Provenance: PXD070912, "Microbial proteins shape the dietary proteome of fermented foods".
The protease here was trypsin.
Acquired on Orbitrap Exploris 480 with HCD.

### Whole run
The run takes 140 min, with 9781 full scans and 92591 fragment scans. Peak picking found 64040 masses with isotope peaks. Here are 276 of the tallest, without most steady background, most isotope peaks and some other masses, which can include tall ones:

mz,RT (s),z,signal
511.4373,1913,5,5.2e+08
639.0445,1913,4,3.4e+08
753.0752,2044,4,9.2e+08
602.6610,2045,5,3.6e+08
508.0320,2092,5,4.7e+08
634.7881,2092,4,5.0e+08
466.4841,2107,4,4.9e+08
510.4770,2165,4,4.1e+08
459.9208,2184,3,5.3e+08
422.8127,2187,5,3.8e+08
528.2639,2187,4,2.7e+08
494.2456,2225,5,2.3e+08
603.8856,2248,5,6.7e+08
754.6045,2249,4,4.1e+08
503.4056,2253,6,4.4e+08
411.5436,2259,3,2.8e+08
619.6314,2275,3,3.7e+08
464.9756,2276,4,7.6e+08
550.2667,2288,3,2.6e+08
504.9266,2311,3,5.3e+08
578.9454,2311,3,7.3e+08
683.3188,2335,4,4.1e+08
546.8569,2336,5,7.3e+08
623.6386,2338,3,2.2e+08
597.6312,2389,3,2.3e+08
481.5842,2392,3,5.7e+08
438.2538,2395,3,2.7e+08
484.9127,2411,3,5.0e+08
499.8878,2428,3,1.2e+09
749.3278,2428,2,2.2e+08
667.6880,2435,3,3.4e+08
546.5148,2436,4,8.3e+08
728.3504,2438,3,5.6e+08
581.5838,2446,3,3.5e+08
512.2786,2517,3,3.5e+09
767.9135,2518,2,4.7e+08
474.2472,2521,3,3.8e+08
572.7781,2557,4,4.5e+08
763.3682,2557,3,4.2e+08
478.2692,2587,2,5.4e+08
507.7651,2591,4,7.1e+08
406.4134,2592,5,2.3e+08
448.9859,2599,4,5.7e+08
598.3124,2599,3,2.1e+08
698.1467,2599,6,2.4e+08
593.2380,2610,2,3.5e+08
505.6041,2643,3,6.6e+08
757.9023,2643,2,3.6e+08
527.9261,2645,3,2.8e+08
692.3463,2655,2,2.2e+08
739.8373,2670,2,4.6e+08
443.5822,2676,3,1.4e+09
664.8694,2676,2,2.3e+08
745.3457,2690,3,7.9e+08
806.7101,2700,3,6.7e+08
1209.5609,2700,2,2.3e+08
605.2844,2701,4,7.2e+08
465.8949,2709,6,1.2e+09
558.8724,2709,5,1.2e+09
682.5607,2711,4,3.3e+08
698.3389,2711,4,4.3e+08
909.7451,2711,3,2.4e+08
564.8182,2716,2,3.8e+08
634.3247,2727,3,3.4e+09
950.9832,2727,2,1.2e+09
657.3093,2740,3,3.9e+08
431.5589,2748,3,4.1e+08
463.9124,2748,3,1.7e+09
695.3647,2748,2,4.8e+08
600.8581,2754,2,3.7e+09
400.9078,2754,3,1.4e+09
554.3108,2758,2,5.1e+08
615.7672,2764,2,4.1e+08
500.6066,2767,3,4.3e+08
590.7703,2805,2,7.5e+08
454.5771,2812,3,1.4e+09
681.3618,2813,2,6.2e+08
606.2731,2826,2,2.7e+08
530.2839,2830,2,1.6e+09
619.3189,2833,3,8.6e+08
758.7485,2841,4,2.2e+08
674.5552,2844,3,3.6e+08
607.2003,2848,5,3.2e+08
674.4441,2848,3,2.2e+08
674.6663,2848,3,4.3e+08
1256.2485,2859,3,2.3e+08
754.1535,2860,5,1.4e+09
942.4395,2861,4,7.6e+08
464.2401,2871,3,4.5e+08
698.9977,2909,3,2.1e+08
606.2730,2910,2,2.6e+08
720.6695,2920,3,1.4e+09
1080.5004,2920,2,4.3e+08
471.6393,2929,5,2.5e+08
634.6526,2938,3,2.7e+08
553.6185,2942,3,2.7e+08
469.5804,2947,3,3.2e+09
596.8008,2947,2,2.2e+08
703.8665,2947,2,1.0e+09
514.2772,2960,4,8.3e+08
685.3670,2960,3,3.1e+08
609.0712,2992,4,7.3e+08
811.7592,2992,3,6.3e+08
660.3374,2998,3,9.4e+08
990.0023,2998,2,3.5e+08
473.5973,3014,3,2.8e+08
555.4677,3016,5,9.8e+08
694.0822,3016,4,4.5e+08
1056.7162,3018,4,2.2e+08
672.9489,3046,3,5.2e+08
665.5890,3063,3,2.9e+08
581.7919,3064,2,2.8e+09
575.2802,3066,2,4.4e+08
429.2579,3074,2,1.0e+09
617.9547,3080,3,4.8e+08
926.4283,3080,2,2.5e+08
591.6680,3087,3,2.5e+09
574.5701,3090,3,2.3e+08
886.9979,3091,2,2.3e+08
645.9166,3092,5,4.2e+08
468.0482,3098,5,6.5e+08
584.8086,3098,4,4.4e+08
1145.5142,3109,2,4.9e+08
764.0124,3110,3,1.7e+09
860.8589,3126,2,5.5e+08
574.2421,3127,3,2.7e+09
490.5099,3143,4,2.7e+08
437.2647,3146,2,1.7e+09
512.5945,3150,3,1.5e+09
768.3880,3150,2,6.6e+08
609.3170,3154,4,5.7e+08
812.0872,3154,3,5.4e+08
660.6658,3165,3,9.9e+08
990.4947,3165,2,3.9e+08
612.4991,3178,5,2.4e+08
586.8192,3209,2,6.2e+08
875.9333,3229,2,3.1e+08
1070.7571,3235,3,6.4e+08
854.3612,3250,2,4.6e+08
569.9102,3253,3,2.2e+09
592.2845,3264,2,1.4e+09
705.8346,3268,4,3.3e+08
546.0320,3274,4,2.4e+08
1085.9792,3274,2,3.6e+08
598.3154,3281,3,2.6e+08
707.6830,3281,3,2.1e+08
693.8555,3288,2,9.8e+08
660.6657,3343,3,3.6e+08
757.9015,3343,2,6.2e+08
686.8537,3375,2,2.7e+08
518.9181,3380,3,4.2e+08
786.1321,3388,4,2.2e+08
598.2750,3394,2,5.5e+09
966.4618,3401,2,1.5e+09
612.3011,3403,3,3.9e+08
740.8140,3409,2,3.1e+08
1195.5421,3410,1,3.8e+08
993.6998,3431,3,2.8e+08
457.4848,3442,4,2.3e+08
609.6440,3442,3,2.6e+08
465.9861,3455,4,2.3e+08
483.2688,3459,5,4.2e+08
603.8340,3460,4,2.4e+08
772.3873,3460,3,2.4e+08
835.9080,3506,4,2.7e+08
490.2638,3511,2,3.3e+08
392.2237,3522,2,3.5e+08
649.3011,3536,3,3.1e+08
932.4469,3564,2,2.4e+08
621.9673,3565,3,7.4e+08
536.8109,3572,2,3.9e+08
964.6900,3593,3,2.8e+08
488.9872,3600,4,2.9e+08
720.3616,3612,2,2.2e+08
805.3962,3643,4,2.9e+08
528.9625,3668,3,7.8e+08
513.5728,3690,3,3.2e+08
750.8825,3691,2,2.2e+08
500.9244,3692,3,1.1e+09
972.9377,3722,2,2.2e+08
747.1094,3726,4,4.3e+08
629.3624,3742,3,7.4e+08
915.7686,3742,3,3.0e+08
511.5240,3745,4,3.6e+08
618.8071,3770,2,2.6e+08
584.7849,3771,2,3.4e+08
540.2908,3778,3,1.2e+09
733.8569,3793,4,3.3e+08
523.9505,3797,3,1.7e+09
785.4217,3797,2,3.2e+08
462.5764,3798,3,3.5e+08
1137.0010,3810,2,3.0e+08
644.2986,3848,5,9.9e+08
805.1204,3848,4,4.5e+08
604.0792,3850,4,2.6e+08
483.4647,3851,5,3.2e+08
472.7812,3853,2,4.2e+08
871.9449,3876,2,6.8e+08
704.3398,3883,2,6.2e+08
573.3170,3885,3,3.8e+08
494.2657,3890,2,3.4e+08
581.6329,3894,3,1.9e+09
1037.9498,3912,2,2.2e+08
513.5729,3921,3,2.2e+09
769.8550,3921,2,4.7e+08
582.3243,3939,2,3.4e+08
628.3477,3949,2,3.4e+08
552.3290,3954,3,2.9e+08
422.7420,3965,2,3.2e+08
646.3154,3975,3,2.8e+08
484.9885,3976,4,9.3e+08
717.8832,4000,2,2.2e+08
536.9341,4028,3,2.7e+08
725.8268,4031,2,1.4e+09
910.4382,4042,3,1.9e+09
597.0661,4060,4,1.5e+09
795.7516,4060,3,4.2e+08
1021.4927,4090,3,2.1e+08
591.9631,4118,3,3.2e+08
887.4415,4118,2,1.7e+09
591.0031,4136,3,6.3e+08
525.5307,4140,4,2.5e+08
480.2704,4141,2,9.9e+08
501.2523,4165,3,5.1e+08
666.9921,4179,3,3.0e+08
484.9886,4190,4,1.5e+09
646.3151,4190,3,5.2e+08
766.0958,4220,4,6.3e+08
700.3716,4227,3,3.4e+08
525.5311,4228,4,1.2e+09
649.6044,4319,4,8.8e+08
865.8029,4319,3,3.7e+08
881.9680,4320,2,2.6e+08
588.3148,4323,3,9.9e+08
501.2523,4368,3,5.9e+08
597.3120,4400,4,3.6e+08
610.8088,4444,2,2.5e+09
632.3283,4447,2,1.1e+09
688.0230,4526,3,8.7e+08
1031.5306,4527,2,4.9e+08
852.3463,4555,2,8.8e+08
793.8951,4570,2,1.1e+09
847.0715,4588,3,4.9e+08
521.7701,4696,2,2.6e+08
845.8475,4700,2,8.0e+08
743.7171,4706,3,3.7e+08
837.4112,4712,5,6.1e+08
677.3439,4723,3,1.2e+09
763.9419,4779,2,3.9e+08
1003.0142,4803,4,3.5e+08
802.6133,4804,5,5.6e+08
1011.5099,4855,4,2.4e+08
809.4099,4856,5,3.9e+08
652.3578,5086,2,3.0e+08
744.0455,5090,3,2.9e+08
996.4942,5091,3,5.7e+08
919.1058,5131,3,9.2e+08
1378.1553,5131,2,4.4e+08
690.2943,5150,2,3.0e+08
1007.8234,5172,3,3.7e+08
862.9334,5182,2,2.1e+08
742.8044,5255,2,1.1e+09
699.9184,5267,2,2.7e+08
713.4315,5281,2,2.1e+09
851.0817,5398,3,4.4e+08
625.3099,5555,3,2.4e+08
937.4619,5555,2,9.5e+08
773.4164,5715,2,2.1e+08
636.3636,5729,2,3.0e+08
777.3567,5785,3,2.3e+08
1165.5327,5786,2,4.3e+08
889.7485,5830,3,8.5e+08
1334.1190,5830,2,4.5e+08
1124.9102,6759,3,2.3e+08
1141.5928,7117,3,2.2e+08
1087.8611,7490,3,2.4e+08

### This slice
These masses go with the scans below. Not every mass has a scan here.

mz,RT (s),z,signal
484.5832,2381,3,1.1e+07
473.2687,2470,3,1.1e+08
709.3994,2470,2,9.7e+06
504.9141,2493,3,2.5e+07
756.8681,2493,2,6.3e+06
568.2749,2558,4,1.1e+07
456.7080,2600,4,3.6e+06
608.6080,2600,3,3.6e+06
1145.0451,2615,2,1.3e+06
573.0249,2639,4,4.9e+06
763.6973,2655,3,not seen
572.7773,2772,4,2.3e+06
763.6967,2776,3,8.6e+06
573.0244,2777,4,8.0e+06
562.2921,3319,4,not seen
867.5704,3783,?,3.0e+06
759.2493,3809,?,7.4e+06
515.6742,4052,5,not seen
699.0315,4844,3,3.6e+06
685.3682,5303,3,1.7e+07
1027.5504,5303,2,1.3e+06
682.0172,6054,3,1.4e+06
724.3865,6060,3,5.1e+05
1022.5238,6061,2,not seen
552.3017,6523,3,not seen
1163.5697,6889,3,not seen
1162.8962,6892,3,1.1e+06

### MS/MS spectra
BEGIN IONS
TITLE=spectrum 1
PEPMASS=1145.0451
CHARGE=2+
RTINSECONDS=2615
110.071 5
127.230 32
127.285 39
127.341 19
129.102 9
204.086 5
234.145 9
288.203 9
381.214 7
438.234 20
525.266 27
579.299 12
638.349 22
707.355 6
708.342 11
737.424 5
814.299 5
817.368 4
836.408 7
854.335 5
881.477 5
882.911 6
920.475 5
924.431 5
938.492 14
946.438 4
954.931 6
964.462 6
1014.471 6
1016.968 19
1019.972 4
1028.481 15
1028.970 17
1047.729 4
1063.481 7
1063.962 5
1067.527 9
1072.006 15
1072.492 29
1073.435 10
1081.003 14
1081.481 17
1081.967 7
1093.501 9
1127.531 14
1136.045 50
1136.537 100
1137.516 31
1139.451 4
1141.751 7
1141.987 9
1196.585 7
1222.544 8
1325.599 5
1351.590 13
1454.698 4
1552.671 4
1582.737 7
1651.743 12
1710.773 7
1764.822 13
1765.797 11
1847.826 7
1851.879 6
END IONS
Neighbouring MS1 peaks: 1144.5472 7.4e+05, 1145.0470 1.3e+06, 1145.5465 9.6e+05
Leading candidate: KQGQHQQ[+0.9840]QEEEGGSVLSGFSK, probability 65%; alternatively KQGQHQ[+0.9840]QQEEEGGSVLSGFSK, probability 25%; alternatively KQGQHQQQ[+0.9840]EEEGGSVLSGFSK, probability 10%
Localization is not certain.
Fragment ions for the first candidate: 234.145 -> y2, 381.214 -> y3, 438.234 -> y4, 525.266 -> y5, 638.349 -> y6, 737.424 -> y7, 881.477 -> y9, 938.492 -> y10, 1067.527 -> y11, 1196.585 -> y12, 1325.599 -> y13, 1582.737 -> y15, 1710.773 -> y16, 1847.826 -> y17, 924.431 -> y17(2+), 1016.968 -> y19(2+), 1081.003 -> y20(2+), 579.299 -> b5, 707.355 -> b6, 836.408 -> b7, 964.462 -> b8, 1093.501 -> b9, 1222.544 -> b10, 1351.590 -> b11, 1552.671 -> b14, 1651.743 -> b15, 1764.822 -> b16, 882.911 -> b16(2+), 1851.879 -> b17, 954.931 -> b18(2+), 1028.481 -> b19(2+), 1072.006 -> b20(2+), 129.102 -> y1-H2O, 920.475 -> y10-H2O, 1072.492 -> y20-NH3(2+), 946.438 -> b8-H2O, 817.368 -> b15-H2O(2+), 1019.972 -> b19-NH3(2+), 1063.481 -> b20-NH3(2+), 1136.045 -> precursor-H2O(2+), 1136.537 -> precursor-NH3(2+), 110.071 -> imm H

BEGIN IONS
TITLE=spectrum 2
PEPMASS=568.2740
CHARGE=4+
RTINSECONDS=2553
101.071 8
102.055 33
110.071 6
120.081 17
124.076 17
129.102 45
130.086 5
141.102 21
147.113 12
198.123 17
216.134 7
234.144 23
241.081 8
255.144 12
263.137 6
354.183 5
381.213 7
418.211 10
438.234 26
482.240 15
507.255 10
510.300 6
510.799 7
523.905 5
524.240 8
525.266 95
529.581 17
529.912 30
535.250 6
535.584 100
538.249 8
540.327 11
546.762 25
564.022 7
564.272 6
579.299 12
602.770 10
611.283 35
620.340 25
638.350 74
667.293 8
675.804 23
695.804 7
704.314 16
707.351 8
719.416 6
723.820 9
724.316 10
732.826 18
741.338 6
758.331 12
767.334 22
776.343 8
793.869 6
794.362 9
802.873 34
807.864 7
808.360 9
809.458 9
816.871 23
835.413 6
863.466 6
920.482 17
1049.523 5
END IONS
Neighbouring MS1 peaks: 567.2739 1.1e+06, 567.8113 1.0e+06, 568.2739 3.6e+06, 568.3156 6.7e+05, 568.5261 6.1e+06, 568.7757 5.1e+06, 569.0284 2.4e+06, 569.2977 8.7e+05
Leading candidate: not identified

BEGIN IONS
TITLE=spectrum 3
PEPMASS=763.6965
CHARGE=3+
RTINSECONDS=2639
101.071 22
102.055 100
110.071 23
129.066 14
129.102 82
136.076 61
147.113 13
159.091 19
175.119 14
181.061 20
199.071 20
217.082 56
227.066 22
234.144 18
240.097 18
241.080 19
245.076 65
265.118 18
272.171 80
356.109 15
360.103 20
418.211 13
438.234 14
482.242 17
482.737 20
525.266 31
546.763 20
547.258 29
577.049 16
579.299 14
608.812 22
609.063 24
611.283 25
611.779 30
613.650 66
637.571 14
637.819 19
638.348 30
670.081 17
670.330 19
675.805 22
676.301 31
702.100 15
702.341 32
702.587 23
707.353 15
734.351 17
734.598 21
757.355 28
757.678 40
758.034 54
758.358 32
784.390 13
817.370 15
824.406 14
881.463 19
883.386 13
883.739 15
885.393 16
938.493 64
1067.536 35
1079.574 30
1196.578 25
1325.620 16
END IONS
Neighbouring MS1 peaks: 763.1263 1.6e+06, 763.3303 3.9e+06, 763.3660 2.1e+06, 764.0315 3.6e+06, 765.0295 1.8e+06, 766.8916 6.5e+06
Leading candidate: KQGQHQQQEEEGGSVLSGFSK with an M+1 precursor, probability 80%; alternatively KQGQHQQQ[+0.9840]EEEGGSVLSGFSK, probability 5%
Fragment ions for the first candidate: 147.113 -> y1, 234.144 -> y2, 438.234 -> y4, 525.266 -> y5, 638.348 -> y6, 881.463 -> y9, 938.493 -> y10, 1067.536 -> y11, 1196.578 -> y12, 1325.620 -> y13, 579.299 -> b5, 707.353 -> b6, 418.211 -> b7(2+), 482.242 -> b8(2+), 546.763 -> b9(2+), 611.283 -> b10(2+), 675.805 -> b11(2+), 129.102 -> y1-H2O, 817.370 -> b15-NH3(2+), 101.071 -> imm Q, 102.055 -> imm E, 110.071 -> imm H, 611.779 -> b10(2+) iso1, 676.301 -> b11(2+) iso1

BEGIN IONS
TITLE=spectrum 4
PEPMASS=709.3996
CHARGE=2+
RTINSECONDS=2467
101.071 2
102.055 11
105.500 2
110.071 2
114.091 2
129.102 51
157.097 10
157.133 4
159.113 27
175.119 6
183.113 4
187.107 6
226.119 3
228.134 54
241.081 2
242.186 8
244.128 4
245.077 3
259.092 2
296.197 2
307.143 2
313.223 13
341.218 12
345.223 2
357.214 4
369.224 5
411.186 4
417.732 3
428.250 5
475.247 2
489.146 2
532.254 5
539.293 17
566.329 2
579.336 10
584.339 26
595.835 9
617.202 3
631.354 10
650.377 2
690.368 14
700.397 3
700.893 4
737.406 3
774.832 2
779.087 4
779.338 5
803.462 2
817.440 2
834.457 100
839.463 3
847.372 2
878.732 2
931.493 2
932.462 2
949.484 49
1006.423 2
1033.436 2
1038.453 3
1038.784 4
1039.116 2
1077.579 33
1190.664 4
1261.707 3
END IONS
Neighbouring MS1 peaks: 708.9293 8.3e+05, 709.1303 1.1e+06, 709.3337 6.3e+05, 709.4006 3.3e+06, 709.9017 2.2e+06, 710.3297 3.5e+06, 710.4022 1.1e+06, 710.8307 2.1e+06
Leading candidate: GVAIKDPSAPHGLR, probability 99%
Fragment ions: 175.119 -> y1, 345.223 -> y3, 579.336 -> y5, 650.377 -> y6, 737.406 -> y7, 834.457 -> y8, 417.732 -> y8(2+), 949.484 -> y9, 475.247 -> y9(2+), 1077.579 -> y10, 539.293 -> y10(2+), 1190.664 -> y11, 595.835 -> y11(2+), 1261.707 -> y12, 631.354 -> y12(2+), 157.097 -> b2, 228.134 -> b3, 341.218 -> b4, 584.339 -> b6, 839.463 -> b9, 932.462 -> y9-NH3, 566.329 -> b6-H2O, 129.102 -> a2, 313.223 -> a4, 700.397 -> precursor-H2O(2+), 242.186 -> internal-IK, 244.128 -> internal-KD, 357.214 -> internal-IKD, 428.250 -> internal-AIKD, 110.071 -> imm H, 700.893 -> precursor-H2O(2+) iso1

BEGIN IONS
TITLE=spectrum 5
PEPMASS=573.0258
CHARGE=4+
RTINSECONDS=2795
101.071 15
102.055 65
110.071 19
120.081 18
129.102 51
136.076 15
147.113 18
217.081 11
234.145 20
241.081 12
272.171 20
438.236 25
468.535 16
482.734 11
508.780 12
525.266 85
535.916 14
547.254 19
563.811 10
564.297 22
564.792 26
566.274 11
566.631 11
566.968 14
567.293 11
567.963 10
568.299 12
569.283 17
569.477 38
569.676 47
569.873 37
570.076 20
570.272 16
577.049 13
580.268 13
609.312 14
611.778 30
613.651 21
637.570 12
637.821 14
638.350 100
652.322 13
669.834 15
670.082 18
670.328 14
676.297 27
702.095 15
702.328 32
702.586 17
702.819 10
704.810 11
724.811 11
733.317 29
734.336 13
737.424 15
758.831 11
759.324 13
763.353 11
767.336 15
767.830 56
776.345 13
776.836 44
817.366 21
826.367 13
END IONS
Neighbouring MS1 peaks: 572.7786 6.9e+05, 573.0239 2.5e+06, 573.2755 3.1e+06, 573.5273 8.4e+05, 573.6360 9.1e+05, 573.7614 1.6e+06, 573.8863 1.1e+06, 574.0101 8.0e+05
Leading candidate: KQ[+0.9840]GQHQQQEEEGGSVLSGFSK, probability 25%; alternatively KQGQHQ[+0.9840]QQEEEGGSVLSGFSK, probability 20%; alternatively KQGQHQQ[+0.9840]QEEEGGSVLSGFSK, probability 20%; alternatively KQGQHQQQ[+0.9840]EEEGGSVLSGFSK, probability 15%
Localization is not certain.
Fragment ions for the first candidate: 147.113 -> y1, 234.145 -> y2, 438.236 -> y4, 525.266 -> y5, 638.350 -> y6, 737.424 -> y7, 482.734 -> b8(2+), 547.254 -> b9(2+), 611.778 -> b10(2+), 676.297 -> b11(2+), 704.810 -> b12(2+), 733.317 -> b13(2+), 776.836 -> b14(2+), 826.367 -> b15(2+), 129.102 -> y1-H2O, 724.811 -> b13-NH3(2+), 767.830 -> b14-H2O(2+), 817.366 -> b15-H2O(2+), 101.071 -> imm Q, 102.055 -> imm E, 110.071 -> imm H, 120.081 -> imm F

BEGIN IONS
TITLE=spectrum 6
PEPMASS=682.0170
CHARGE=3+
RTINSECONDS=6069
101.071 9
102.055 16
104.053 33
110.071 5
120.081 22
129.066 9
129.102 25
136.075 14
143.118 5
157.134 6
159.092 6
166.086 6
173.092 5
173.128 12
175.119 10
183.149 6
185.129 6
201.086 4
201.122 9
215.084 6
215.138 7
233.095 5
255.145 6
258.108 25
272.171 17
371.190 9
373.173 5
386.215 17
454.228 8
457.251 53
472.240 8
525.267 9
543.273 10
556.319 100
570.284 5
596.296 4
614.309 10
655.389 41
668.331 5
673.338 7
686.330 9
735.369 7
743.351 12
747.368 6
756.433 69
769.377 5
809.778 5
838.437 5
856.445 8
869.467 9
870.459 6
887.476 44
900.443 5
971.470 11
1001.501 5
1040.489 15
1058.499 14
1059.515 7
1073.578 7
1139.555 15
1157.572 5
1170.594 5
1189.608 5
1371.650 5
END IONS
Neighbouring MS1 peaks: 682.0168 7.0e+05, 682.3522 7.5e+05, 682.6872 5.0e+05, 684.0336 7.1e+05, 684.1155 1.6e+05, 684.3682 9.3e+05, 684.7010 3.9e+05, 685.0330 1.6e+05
Leading candidate: AGELTAAELDSVMTVVANPR, probability 99%
Fragment ions: 175.119 -> y1, 272.171 -> y2, 386.215 -> y3, 457.251 -> y4, 556.319 -> y5, 655.389 -> y6, 756.433 -> y7, 887.476 -> y8, 1073.578 -> y10, 129.066 -> b2, 258.108 -> b3, 371.190 -> b4, 472.240 -> b5, 543.273 -> b6, 614.309 -> b7, 743.351 -> b8, 856.445 -> b9, 971.470 -> b10, 1058.499 -> b11, 1157.572 -> b12, 255.145 -> y2-NH3, 869.467 -> y8-H2O, 870.459 -> y8-NH3, 1170.594 -> y11-H2O, 454.228 -> b5-H2O, 525.267 -> b6-H2O, 596.296 -> b7-H2O, 838.437 -> b9-H2O, 1040.489 -> b11-H2O, 1139.555 -> b12-H2O, 1371.650 -> b14-H2O, 101.071 -> a2, 173.092 -> internal-TA, 173.128 -> internal-TV-CO, 201.086 -> internal-AE, 201.122 -> internal-TV, 215.084 -> internal-MT-H2O, 215.138 -> internal-LT, 233.095 -> internal-MT, 373.173 -> internal-TAAE, 102.055 -> imm E, 104.053 -> imm M

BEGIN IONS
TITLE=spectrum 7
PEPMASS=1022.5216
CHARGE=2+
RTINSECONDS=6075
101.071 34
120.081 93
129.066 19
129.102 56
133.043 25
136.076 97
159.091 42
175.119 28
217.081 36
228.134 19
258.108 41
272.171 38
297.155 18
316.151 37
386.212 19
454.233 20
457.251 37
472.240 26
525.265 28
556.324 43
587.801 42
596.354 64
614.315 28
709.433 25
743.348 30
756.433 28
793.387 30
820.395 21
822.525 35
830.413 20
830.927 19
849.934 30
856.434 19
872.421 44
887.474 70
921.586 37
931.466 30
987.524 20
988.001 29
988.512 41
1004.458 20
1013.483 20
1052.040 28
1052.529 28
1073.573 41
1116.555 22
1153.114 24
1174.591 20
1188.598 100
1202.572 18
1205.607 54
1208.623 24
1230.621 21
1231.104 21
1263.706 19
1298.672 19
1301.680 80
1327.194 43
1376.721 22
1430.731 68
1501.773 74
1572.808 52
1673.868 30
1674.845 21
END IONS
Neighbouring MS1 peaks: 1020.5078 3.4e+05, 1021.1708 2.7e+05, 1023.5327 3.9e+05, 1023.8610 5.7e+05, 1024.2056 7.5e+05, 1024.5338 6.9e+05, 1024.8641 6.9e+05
Same neutral mass as scan 6, in a different charge state and at about the same time. Recurring here: scan 6's y1, y2, y3, y4, y5, y7, y8 and y10.
Leading candidate: AGELTAAELDSVMTVVANPR, probability 99%
Fragment ions: 175.119 -> y1, 272.171 -> y2, 386.212 -> y3, 457.251 -> y4, 556.324 -> y5, 756.433 -> y7, 887.474 -> y8, 1073.573 -> y10, 1188.598 -> y11, 1301.680 -> y12, 1430.731 -> y13, 1501.773 -> y14, 1572.808 -> y15, 1673.868 -> y16, 129.066 -> b2, 258.108 -> b3, 472.240 -> b5, 614.315 -> b7, 743.348 -> b8, 856.434 -> b9, 454.233 -> b5-H2O, 525.265 -> b6-H2O, 101.071 -> a2, 316.151 -> internal-LDS

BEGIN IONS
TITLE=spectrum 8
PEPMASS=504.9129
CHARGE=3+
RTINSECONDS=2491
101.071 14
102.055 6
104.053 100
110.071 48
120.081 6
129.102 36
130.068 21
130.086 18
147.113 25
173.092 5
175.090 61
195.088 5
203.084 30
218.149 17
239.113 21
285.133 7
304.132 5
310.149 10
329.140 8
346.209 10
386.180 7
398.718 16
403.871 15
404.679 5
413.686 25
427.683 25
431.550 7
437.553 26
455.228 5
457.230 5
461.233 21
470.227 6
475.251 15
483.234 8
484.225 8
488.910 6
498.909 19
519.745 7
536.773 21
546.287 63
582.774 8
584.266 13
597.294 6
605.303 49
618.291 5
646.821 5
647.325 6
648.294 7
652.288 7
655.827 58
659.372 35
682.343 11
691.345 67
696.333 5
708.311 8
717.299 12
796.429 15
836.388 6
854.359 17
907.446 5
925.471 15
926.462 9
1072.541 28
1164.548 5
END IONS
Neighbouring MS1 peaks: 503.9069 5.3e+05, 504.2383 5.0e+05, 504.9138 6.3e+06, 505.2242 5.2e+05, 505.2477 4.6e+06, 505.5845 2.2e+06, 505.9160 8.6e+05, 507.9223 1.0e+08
Leading candidate: MATHFEHLAEQAK, probability 99%
Fragment ions: 147.113 -> y1, 218.149 -> y2, 346.209 -> y3, 475.251 -> y4, 546.287 -> y5, 659.372 -> y6, 796.429 -> y7, 398.718 -> y7(2+), 925.471 -> y8, 1072.541 -> y9, 536.773 -> y9(2+), 605.303 -> y10(2+), 403.871 -> y10(3+), 655.827 -> y11(2+), 437.553 -> y11(3+), 691.345 -> y12(2+), 461.233 -> y12(3+), 203.084 -> b2, 304.132 -> b3, 717.299 -> b6, 854.359 -> b7, 427.683 -> b7(2+), 484.225 -> b8(2+), 519.745 -> b9(2+), 584.266 -> b10(2+), 648.294 -> b11(2+), 129.102 -> y1-H2O, 130.086 -> y1-NH3, 646.821 -> y11-H2O(2+), 682.343 -> y12-H2O(2+), 175.090 -> a2, 498.909 -> precursor-H2O(3+), 173.092 -> internal-AT, 239.113 -> internal-TH, 285.133 -> internal-HF, 310.149 -> internal-ATH, 386.180 -> internal-THF, 101.071 -> imm Q, 102.055 -> imm E, 104.053 -> imm M, 110.071 -> imm H, 120.081 -> imm F, 647.325 -> y11-H2O(2+) iso1

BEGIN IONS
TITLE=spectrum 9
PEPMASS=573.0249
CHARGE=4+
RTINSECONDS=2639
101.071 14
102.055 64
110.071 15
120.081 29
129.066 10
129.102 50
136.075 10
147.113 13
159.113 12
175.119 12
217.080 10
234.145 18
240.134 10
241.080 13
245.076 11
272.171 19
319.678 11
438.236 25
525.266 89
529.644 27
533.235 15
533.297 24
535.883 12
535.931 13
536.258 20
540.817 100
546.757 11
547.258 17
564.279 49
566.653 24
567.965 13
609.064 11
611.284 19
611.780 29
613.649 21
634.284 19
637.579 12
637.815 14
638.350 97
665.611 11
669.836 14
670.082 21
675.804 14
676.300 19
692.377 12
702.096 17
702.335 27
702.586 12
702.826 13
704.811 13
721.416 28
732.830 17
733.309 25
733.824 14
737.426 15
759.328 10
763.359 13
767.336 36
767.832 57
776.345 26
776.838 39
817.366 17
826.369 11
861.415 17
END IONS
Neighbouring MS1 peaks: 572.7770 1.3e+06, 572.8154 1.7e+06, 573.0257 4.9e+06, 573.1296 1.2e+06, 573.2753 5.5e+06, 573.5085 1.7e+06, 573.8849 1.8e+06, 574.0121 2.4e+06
Leading candidate: KQGQHQQ[+0.9840]QEEEGGSVLSGFSK, probability 20%; alternatively KQGQHQ[+0.9840]QQEEEGGSVLSGFSK, probability 20%; alternatively KQGQHQQQ[+0.9840]EEEGGSVLSGFSK, probability 20%; alternatively KQGQ[+0.9840]HQQQEEEGGSVLSGFSK, probability 15%
Localization is not certain.
Fragment ions for the first candidate: 147.113 -> y1, 234.145 -> y2, 438.236 -> y4, 525.266 -> y5, 638.350 -> y6, 319.678 -> y6(2+), 737.426 -> y7, 547.258 -> b9(2+), 611.780 -> b10(2+), 676.300 -> b11(2+), 704.811 -> b12(2+), 733.309 -> b13(2+), 776.838 -> b14(2+), 826.369 -> b15(2+), 129.102 -> y1-H2O, 240.134 -> b2-NH3, 120.081 -> b2-H2O(2+), 767.832 -> b14-H2O(2+), 817.366 -> b15-H2O(2+), 101.071 -> imm Q, 102.055 -> imm E, 110.071 -> imm H

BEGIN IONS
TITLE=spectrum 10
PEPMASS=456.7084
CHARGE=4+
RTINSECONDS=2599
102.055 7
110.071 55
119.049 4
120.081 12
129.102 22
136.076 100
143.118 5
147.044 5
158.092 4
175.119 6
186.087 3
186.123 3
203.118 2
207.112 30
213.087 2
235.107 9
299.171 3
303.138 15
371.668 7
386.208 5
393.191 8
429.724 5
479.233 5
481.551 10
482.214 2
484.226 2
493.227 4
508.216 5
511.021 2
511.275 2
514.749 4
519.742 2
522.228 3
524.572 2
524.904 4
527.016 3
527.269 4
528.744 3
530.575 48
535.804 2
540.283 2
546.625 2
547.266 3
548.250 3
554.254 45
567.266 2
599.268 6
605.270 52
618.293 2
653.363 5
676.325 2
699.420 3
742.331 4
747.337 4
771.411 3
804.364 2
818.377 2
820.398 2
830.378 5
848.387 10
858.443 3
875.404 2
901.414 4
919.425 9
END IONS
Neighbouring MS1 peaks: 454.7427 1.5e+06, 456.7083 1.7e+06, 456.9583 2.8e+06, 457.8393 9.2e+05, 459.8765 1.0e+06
Leading candidate: YAFGRADEATHPDSMR, probability 99%
Fragment ions: 175.119 -> y1, 393.191 -> y3, 508.216 -> y4, 605.270 -> y5, 303.138 -> y5(2+), 742.331 -> y6, 371.668 -> y6(2+), 522.228 -> y9(2+), 481.551 -> y13(3+), 530.575 -> y14(3+), 554.254 -> y15(3+), 235.107 -> b2, 158.092 -> y1-NH3, 482.214 -> b9-H2O(2+), 207.112 -> a2, 213.087 -> internal-PD, 102.055 -> imm E, 110.071 -> imm H, 120.081 -> imm F, 136.076 -> imm Y

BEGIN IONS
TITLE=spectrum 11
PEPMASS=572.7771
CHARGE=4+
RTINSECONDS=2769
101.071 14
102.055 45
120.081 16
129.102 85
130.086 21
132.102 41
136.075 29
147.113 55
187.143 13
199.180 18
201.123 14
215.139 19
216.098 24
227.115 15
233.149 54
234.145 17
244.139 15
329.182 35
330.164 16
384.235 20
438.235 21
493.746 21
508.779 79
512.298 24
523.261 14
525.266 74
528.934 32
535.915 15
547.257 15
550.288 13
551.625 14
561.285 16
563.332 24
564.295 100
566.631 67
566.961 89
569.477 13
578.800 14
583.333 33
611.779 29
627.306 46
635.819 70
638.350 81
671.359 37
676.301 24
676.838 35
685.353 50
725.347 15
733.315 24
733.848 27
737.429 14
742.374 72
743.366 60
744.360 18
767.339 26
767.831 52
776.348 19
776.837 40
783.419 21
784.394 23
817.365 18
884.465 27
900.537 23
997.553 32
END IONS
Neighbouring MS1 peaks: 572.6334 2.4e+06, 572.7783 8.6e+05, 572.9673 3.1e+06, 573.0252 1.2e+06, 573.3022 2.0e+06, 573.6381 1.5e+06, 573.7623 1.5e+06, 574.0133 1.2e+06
Leading candidate: KQGQHQQQEEEGGSVLSGFSK, probability 90%
Fragment ions: 147.113 -> y1, 234.145 -> y2, 438.235 -> y4, 525.266 -> y5, 638.350 -> y6, 776.348 -> b14(2+), 129.102 -> y1-H2O, 130.086 -> y1-NH3, 120.081 -> b2-H2O(2+), 561.285 -> b5-H2O, 767.339 -> b14-H2O(2+), 767.831 -> b14-NH3(2+), 817.365 -> b15-NH3(2+), 101.071 -> imm Q, 102.055 -> imm E

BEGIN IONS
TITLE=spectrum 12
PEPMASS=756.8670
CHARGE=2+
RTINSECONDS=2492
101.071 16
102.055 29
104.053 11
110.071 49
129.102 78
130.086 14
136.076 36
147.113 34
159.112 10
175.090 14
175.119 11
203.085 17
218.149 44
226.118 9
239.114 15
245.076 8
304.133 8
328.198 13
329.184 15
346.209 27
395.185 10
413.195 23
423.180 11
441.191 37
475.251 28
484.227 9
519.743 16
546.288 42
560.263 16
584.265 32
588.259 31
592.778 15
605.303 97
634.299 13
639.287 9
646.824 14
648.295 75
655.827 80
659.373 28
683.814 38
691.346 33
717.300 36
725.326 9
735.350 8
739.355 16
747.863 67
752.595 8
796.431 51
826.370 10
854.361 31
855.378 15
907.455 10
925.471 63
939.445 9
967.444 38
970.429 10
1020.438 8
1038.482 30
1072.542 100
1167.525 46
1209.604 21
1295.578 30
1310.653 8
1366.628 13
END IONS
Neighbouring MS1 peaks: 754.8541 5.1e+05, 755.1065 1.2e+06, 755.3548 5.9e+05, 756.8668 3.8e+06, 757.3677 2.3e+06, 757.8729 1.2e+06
Same neutral mass as scan 8, at another charge and at about the same time. Shared peaks include scan 8's y5, y6, y7, y8, y9, y10(2+), y11(2+) and y12(2+).
Leading candidate: MATHFEHLAEQAK, probability 99%
Fragment ions: 147.113 -> y1, 218.149 -> y2, 346.209 -> y3, 475.251 -> y4, 546.288 -> y5, 659.373 -> y6, 796.431 -> y7, 925.471 -> y8, 1072.542 -> y9, 1209.604 -> y10, 605.303 -> y10(2+), 1310.653 -> y11, 655.827 -> y11(2+), 691.346 -> y12(2+), 203.085 -> b2, 304.133 -> b3, 441.191 -> b4, 588.259 -> b5, 717.300 -> b6, 854.361 -> b7, 967.444 -> b8, 484.227 -> b8(2+), 1038.482 -> b9, 519.743 -> b9(2+), 1167.525 -> b10, 584.265 -> b10(2+), 1295.578 -> b11, 648.295 -> b11(2+), 1366.628 -> b12, 683.814 -> b12(2+), 129.102 -> y1-H2O, 130.086 -> y1-NH3, 328.198 -> y3-H2O, 329.184 -> y3-NH3, 907.455 -> y8-H2O, 646.824 -> y11-H2O(2+), 423.180 -> b4-H2O, 639.287 -> b11-H2O(2+), 175.090 -> a2, 413.195 -> a4, 560.263 -> a5, 826.370 -> a7, 939.445 -> a8, 747.863 -> precursor-H2O(2+), 239.114 -> internal-TH, 101.071 -> imm Q, 102.055 -> imm E, 104.053 -> imm M, 110.071 -> imm H

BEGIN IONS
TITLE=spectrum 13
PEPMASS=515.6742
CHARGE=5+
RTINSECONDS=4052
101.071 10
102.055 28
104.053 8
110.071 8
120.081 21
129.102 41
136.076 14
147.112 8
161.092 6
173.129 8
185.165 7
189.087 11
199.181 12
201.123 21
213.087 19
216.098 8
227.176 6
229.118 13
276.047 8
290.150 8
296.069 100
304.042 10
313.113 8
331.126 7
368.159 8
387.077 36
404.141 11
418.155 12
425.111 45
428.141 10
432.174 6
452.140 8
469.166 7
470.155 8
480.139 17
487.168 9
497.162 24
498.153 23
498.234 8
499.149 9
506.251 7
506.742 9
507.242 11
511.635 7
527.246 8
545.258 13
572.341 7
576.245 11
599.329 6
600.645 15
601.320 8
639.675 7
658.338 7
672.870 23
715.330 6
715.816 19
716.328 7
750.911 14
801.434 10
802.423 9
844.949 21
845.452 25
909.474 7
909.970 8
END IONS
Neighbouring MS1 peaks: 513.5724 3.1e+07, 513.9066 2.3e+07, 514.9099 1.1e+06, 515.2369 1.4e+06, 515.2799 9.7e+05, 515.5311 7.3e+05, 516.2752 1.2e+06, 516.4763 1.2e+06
Leading candidate: STGADIIVESTGVFTDKDKAAAHLK, probability 90%
Fragment ions: 147.112 -> y1, 599.329 -> y11(2+), 672.870 -> y12(2+), 750.911 -> y14(2+), 801.434 -> y15(2+), 844.949 -> y16(2+), 909.474 -> y17(2+), 639.675 -> y18(3+), 189.087 -> b2, 432.174 -> b5, 545.258 -> b6, 658.338 -> b7, 129.102 -> y1-H2O, 527.246 -> b6-H2O, 161.092 -> a2, 102.055 -> imm E, 110.071 -> imm H, 120.081 -> imm F, 845.452 -> y16(2+) iso1, 909.970 -> y17(2+) iso1

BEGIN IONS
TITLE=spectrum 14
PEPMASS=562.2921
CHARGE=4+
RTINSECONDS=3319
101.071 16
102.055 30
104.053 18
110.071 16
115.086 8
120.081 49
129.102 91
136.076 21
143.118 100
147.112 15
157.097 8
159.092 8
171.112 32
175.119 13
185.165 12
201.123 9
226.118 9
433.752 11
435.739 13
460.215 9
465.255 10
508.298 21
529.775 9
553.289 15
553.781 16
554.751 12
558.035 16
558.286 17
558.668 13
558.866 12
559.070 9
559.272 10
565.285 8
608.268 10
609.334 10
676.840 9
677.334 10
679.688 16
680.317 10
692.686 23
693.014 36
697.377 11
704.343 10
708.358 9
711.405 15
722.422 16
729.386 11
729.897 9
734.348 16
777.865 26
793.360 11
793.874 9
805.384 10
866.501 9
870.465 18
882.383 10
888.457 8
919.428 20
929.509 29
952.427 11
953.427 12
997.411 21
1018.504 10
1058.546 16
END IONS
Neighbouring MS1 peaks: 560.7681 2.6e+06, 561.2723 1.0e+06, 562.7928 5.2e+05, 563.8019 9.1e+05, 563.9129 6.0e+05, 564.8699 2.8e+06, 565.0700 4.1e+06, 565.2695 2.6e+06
Leading candidate: AVDAFRSVENVEGN[+0.9840]GGPGTIKK, probability 50%
Fragment ions: 147.112 -> y1, 929.509 -> y10, 465.255 -> y10(2+), 1058.546 -> y11, 529.775 -> y11(2+), 692.686 -> y20(3+), 171.112 -> b2, 129.102 -> y1-H2O, 793.360 -> b16-H2O(2+), 143.118 -> a2, 558.035 -> precursor-NH3(4+), 102.055 -> imm E, 120.081 -> imm F, 558.286 -> precursor-NH3(4+) iso1, 693.014 -> y20(3+) iso1

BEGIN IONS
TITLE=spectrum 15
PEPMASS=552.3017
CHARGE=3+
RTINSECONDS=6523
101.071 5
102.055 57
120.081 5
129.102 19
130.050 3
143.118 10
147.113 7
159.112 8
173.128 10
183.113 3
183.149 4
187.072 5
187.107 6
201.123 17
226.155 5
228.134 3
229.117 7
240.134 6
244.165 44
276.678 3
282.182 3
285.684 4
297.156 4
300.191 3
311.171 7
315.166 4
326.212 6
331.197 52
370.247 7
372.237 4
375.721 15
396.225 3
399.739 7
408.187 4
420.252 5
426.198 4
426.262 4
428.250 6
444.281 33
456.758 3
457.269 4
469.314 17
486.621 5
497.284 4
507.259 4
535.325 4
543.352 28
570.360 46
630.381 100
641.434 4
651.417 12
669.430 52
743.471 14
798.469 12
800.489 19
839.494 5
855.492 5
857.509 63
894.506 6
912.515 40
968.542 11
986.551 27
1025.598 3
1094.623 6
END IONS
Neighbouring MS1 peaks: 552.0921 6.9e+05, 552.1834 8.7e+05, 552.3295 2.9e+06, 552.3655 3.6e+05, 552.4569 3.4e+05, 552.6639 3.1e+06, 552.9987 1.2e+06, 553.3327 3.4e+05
Leading candidate: IINSDEVQSVVNPIK, probability 40%; alternatively IINSDEVQSVVNIPK, probability 15%
Two adjacent residues could be the other way round.
Fragment ions for the first candidate: 147.113 -> y1, 570.360 -> y5, 285.684 -> y5(2+), 669.430 -> y6, 428.250 -> b4, 129.102 -> y1-H2O, 1094.623 -> y10-H2O, 101.071 -> imm Q, 102.055 -> imm E
Likely co-fragmented peptide: KQIVTVEGGLSVISPK (3+), giving 244.165 -> y2, 331.197 -> y3, 370.247 -> b3, 444.281 -> y4, 469.314 -> b4, 543.352 -> y5, 630.381 -> y6, 743.471 -> y7, 798.469 -> b7, 800.489 -> y8, 855.492 -> b8, 857.509 -> y9, 912.515 -> b9, 986.551 -> y10, 1025.598 -> b10

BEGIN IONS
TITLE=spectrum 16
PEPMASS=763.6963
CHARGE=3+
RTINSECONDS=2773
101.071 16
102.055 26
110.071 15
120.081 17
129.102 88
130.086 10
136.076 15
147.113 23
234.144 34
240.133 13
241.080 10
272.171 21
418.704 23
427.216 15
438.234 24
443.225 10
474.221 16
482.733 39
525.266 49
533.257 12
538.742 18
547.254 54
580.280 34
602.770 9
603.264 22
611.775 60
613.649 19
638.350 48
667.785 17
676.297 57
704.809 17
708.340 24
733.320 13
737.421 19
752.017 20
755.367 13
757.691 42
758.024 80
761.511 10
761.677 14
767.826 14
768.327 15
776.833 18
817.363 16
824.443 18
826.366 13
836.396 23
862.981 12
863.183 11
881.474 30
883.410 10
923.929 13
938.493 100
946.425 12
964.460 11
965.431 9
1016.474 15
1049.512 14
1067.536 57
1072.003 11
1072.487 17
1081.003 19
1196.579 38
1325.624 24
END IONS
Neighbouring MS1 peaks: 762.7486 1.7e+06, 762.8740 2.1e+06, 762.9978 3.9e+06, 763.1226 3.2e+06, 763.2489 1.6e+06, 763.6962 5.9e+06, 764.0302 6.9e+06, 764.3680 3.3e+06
Against scan 11, this peptide measures about 0.99 Da heavier. Recurring here: that scan's y1, y2, y4, y5 and y6. Moved by the same mass, divided by the ion's charge: that scan's b14(2+) to 776.833.
Leading candidate: KQ[+0.9840]GQHQQQEEEGGSVLSGFSK, probability 80%; alternatively KQGQ[+0.9840]HQQQEEEGGSVLSGFSK, probability 20%
Localization is not certain.
Fragment ions for the first candidate: 147.113 -> y1, 234.144 -> y2, 438.234 -> y4, 525.266 -> y5, 638.350 -> y6, 737.421 -> y7, 824.443 -> y8, 881.474 -> y9, 938.493 -> y10, 1067.536 -> y11, 1196.579 -> y12, 1325.624 -> y13, 923.929 -> y17(2+), 1016.474 -> y19(2+), 443.225 -> b4, 580.280 -> b5, 708.340 -> b6, 836.396 -> b7, 418.704 -> b7(2+), 964.460 -> b8, 482.733 -> b8(2+), 547.254 -> b9(2+), 611.775 -> b10(2+), 676.297 -> b11(2+), 704.809 -> b12(2+), 733.320 -> b13(2+), 776.833 -> b14(2+), 826.366 -> b15(2+), 129.102 -> y1-H2O, 130.086 -> y1-NH3, 1072.487 -> y20-NH3(2+), 240.133 -> b2-H2O, 474.221 -> b8-NH3(2+), 538.742 -> b9-NH3(2+), 602.770 -> b10-H2O(2+), 603.264 -> b10-NH3(2+), 667.785 -> b11-NH3(2+), 767.826 -> b14-H2O(2+), 768.327 -> b14-NH3(2+), 817.363 -> b15-H2O(2+), 946.425 -> b18-NH3(2+), 757.691 -> precursor-H2O(3+), 758.024 -> precursor-NH3(3+), 101.071 -> imm Q, 102.055 -> imm E, 110.071 -> imm H, 120.081 -> imm F

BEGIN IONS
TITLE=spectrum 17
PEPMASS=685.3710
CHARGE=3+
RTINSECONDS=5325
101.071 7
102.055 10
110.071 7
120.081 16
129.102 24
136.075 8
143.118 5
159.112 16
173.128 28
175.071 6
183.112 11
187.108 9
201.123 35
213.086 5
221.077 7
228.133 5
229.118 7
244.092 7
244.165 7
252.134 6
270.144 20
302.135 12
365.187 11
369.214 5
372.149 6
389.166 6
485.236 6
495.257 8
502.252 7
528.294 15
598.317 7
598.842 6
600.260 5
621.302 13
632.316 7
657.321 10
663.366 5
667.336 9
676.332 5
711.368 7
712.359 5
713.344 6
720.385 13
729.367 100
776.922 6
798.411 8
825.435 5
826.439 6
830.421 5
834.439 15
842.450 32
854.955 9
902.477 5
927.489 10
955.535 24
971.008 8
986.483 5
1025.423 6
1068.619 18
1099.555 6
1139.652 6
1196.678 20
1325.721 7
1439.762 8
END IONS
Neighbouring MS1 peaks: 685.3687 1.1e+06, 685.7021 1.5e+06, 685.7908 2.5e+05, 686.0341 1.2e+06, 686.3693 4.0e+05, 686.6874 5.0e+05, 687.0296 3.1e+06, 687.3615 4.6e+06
Leading candidate: LSSVDINEGALLLPHFNSK, probability 99%
Fragment ions: 495.257 -> y4, 632.316 -> y5, 365.187 -> y6(2+), 842.450 -> y7, 955.535 -> y8, 1068.619 -> y9, 1139.652 -> y10, 1196.678 -> y11, 598.842 -> y11(2+), 663.366 -> y12(2+), 1439.762 -> y13, 720.385 -> y13(2+), 776.922 -> y14(2+), 834.439 -> y15(2+), 927.489 -> y17(2+), 971.008 -> y18(2+), 201.123 -> b2, 502.252 -> b5, 986.483 -> b10, 1099.555 -> b11, 1325.721 -> b13, 129.102 -> y1-H2O, 183.112 -> b2-H2O, 270.144 -> b3-H2O, 369.214 -> b4-H2O, 711.368 -> b7-H2O, 173.128 -> a2, 159.112 -> internal-SV-CO, 175.071 -> internal-SS, 187.108 -> internal-SV, 228.133 -> internal-IN, 229.118 -> internal-DI, 244.092 -> internal-NE, 302.135 -> internal-SVD, 372.149 -> internal-NEGA, 389.166 -> internal-SSVD, 102.055 -> imm E, 110.071 -> imm H, 120.081 -> imm F

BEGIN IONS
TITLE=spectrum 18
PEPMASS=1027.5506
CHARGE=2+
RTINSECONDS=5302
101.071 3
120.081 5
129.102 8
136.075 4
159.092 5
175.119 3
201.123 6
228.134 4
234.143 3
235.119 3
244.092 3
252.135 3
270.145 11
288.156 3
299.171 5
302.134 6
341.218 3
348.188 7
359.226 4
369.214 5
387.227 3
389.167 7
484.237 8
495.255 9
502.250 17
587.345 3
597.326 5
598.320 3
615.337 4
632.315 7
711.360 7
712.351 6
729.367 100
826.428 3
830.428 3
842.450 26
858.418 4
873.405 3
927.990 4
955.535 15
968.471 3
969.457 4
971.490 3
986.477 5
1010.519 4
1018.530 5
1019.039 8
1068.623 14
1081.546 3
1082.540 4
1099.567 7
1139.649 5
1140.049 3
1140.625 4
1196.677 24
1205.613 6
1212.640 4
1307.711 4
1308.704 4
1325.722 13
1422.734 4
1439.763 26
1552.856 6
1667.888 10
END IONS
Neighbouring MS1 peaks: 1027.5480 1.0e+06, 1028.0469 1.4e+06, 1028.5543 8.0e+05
Same neutral mass as scan 17, in a different charge state and at about the same time. The peaks in common include scan 17's y4, y5, y7, y8, y9, y10, y11 and y13.
Leading candidate: LSSVDINEGALLLPHFNSK, probability 99%
Fragment ions: 234.143 -> y2, 348.188 -> y3, 495.255 -> y4, 632.315 -> y5, 842.450 -> y7, 955.535 -> y8, 1068.623 -> y9, 1139.649 -> y10, 1196.677 -> y11, 1439.763 -> y13, 1552.856 -> y14, 1667.888 -> y15, 201.123 -> b2, 288.156 -> b3, 387.227 -> b4, 502.250 -> b5, 615.337 -> b6, 729.367 -> b7, 858.418 -> b8, 986.477 -> b10, 1099.567 -> b11, 1212.640 -> b12, 1325.722 -> b13, 129.102 -> y1-H2O, 1422.734 -> y13-NH3, 270.145 -> b3-H2O, 369.214 -> b4-H2O, 484.237 -> b5-H2O, 597.326 -> b6-H2O, 711.360 -> b7-H2O, 712.351 -> b7-NH3, 968.471 -> b10-H2O, 969.457 -> b10-NH3, 1081.546 -> b11-H2O, 1082.540 -> b11-NH3, 1307.711 -> b13-H2O, 1308.704 -> b13-NH3, 359.226 -> a4, 830.428 -> a8, 1018.530 -> precursor-H2O(2+), 1019.039 -> precursor-NH3(2+), 228.134 -> internal-IN, 235.119 -> internal-PH, 244.092 -> internal-NE, 302.134 -> internal-SVD, 389.167 -> internal-SSVD, 120.081 -> imm F

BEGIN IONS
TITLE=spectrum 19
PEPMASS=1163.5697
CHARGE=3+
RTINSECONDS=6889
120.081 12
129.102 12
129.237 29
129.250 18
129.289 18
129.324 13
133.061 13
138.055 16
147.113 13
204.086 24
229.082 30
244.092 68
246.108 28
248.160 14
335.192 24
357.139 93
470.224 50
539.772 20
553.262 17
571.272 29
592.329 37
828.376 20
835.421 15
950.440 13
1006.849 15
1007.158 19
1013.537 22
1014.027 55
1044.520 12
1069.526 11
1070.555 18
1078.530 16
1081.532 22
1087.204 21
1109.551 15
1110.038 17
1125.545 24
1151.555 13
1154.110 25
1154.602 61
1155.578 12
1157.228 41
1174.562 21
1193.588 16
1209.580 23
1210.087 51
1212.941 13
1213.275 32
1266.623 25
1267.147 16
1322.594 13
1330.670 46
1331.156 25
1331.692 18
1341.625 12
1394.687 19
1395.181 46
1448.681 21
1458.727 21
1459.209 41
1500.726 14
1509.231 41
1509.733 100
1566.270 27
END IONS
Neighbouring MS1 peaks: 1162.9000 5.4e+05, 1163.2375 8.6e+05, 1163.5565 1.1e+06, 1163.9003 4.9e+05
Leading candidate: EMEEHSNHLTININSVIQSVRDIESNTFTK with an M+3 precursor, probability 50%
Fragment ions: 147.113 -> y1, 248.160 -> y2, 1330.670 -> b23(2+), 1395.181 -> b24(2+), 129.102 -> y1-H2O, 1193.588 -> y10-NH3, 120.081 -> imm F

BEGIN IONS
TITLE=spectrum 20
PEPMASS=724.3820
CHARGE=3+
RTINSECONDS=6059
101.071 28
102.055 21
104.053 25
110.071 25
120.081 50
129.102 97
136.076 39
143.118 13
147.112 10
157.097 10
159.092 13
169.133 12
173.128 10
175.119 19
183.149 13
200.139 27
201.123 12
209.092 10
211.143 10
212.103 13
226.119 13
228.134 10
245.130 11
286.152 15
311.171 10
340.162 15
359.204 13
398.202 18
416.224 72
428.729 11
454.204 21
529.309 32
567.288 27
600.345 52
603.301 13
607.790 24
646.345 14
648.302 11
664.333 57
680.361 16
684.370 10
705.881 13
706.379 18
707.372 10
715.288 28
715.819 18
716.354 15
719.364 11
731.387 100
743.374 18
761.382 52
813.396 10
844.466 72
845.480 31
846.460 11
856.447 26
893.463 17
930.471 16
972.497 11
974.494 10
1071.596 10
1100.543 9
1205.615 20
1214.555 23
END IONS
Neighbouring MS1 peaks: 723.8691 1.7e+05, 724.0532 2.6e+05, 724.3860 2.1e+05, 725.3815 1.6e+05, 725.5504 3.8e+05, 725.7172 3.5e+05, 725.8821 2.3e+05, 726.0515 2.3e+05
Leading candidate: SPNVSYLPGGQNLLMALGPSR, probability 99%
Fragment ions: 175.119 -> y1, 359.204 -> y3, 416.224 -> y4, 529.309 -> y5, 600.345 -> y6, 731.387 -> y7, 844.466 -> y8, 1071.596 -> y10, 705.881 -> y14(2+), 398.202 -> b4, 648.302 -> b6, 761.382 -> b7, 1100.543 -> b11, 743.374 -> b7-H2O, 157.097 -> a2, 212.103 -> internal-PGG, 311.171 -> internal-PNV, 340.162 -> internal-PGGQ, 454.204 -> internal-PGGQN, 567.288 -> internal-PGGQNL, 101.071 -> imm Q, 104.053 -> imm M, 136.076 -> imm Y, 706.379 -> y14(2+) iso1

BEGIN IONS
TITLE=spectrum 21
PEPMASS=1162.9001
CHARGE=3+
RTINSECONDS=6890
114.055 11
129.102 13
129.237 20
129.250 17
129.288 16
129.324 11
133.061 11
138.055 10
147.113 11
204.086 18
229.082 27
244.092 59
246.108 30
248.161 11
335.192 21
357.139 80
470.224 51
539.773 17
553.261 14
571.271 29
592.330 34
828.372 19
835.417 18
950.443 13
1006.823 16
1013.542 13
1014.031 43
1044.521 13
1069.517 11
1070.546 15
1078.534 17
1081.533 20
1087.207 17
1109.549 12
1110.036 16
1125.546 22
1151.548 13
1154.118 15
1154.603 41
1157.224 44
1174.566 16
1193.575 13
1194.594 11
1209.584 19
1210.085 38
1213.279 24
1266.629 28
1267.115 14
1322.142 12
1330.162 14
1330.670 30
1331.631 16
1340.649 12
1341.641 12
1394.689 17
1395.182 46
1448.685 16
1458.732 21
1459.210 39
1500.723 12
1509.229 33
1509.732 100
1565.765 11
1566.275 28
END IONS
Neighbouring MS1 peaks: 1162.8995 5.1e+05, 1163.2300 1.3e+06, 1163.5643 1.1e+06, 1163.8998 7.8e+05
Leading candidate: LELGDRVNLEC[+57.0215]FFGFSTQHTSATDLLRMTK, probability 30%
Fragment ions: 147.113 -> y1, 248.161 -> y2, 1174.566 -> y20(2+), 1566.275 -> y27(2+), 129.102 -> y1-H2O, 1157.224 -> precursor-NH3(3+)

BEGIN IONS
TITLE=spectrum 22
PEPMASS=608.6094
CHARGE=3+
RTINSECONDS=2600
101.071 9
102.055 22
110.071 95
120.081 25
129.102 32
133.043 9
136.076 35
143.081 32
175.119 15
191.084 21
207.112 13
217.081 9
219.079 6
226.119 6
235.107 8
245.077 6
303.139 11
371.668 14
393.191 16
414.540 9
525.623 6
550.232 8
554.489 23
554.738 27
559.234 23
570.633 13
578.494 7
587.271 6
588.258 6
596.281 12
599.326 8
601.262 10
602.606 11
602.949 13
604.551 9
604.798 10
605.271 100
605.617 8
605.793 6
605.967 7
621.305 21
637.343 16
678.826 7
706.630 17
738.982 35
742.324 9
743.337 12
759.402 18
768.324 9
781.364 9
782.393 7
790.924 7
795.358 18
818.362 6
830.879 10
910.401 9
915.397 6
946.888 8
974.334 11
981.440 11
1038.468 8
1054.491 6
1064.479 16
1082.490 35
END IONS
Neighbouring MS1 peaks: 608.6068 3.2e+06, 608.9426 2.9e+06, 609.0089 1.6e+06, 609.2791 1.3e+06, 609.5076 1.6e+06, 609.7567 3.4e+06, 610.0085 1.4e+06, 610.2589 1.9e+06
Same neutral mass as scan 10, in a different charge state and at about the same time. The peaks in common include scan 10's b2, y1, y3, y5, y5(2+), y6 and y6(2+).
Leading candidate: YAFGRADEATHPDSMR, probability 99%
Fragment ions: 175.119 -> y1, 393.191 -> y3, 605.271 -> y5, 303.139 -> y5(2+), 742.324 -> y6, 371.668 -> y6(2+), 795.358 -> y14(2+), 830.879 -> y15(2+), 235.107 -> b2, 781.364 -> b7, 910.401 -> b8, 981.440 -> b9, 1082.490 -> b10, 1064.479 -> b10-H2O, 207.112 -> a2, 1054.491 -> a10, 602.606 -> precursor-H2O(3+), 191.084 -> internal-SM-CO, 217.081 -> internal-DE-CO, 219.079 -> internal-SM, 245.077 -> internal-DE, 102.055 -> imm E, 110.071 -> imm H, 120.081 -> imm F, 136.076 -> imm Y

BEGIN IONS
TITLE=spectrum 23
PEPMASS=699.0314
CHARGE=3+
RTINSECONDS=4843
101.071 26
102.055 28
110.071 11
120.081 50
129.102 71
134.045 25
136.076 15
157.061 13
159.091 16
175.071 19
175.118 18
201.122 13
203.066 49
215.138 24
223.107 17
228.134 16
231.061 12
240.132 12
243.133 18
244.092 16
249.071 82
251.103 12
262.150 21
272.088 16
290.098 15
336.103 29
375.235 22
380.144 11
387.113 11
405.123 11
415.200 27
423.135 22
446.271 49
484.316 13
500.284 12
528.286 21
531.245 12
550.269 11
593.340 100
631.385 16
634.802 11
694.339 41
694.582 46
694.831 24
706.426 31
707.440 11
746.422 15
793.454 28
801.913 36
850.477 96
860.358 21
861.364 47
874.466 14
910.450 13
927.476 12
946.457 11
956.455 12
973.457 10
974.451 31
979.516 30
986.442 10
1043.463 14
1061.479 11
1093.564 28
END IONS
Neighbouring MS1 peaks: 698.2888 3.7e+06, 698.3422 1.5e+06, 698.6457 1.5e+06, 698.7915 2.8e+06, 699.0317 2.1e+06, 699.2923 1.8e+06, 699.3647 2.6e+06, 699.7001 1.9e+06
Leading candidate: LEKLFDQQNEGSIFAISR, probability 99%
Fragment ions: 175.118 -> y1, 262.150 -> y2, 375.235 -> y3, 446.271 -> y4, 593.340 -> y5, 706.426 -> y6, 793.454 -> y7, 850.477 -> y8, 979.516 -> y9, 1093.564 -> y10, 243.133 -> b2, 484.316 -> b4, 631.385 -> b5, 874.466 -> b7, 550.269 -> b9-NH3(2+), 215.138 -> a2, 101.071 -> imm Q, 102.055 -> imm E, 120.081 -> imm F
Likely co-fragmented peptide: LGPM[+15.9949]IGC[+57.0215]DLSSDD (2+), giving 134.045 -> y1, 249.071 -> y2, 336.103 -> y3, 415.200 -> b4, 423.135 -> y4, 528.286 -> b5, 860.358 -> b8

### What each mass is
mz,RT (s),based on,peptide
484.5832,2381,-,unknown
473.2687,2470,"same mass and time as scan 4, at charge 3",GVAIKDPSAPHGLR
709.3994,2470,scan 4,GVAIKDPSAPHGLR
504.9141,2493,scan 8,MATHFEHLAEQAK
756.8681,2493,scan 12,MATHFEHLAEQAK
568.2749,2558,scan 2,unknown
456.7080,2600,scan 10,YAFGRADEATHPDSMR
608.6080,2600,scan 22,YAFGRADEATHPDSMR
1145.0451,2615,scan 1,KQGQHQQ[+0.9840]QEEEGGSVLSGFSK (site uncertain)
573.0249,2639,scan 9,KQGQHQQ[+0.9840]QEEEGGSVLSGFSK (only a guess)
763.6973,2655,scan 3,KQGQHQQQEEEGGSVLSGFSK with an M+1 precursor (modification uncertain)
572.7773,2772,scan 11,KQGQHQQQEEEGGSVLSGFSK
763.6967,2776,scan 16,KQ[+0.9840]GQHQQQEEEGGSVLSGFSK (site uncertain)
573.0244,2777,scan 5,KQ[+0.9840]GQHQQQEEEGGSVLSGFSK (only a guess)
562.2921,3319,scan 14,AVDAFRSVENVEGN[+0.9840]GGPGTIKK (uncertain)
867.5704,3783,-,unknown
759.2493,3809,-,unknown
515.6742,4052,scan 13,STGADIIVESTGVFTDKDKAAAHLK
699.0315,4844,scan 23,LEKLFDQQNEGSIFAISR
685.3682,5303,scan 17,LSSVDINEGALLLPHFNSK
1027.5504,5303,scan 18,LSSVDINEGALLLPHFNSK
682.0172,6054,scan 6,AGELTAAELDSVMTVVANPR
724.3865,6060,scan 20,SPNVSYLPGGQNLLMALGPSR
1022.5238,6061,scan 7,AGELTAAELDSVMTVVANPR
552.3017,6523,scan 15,IINSDEVQSVVNPIK (only a guess)
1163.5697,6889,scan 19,EMEEHSNHLTININSVIQSVRDIESNTFTK with an M+3 precursor (only a guess)
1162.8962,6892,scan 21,LELGDRVNLEC[+57.0215]FFGFSTQHTSATDLLRMTK (only a guess)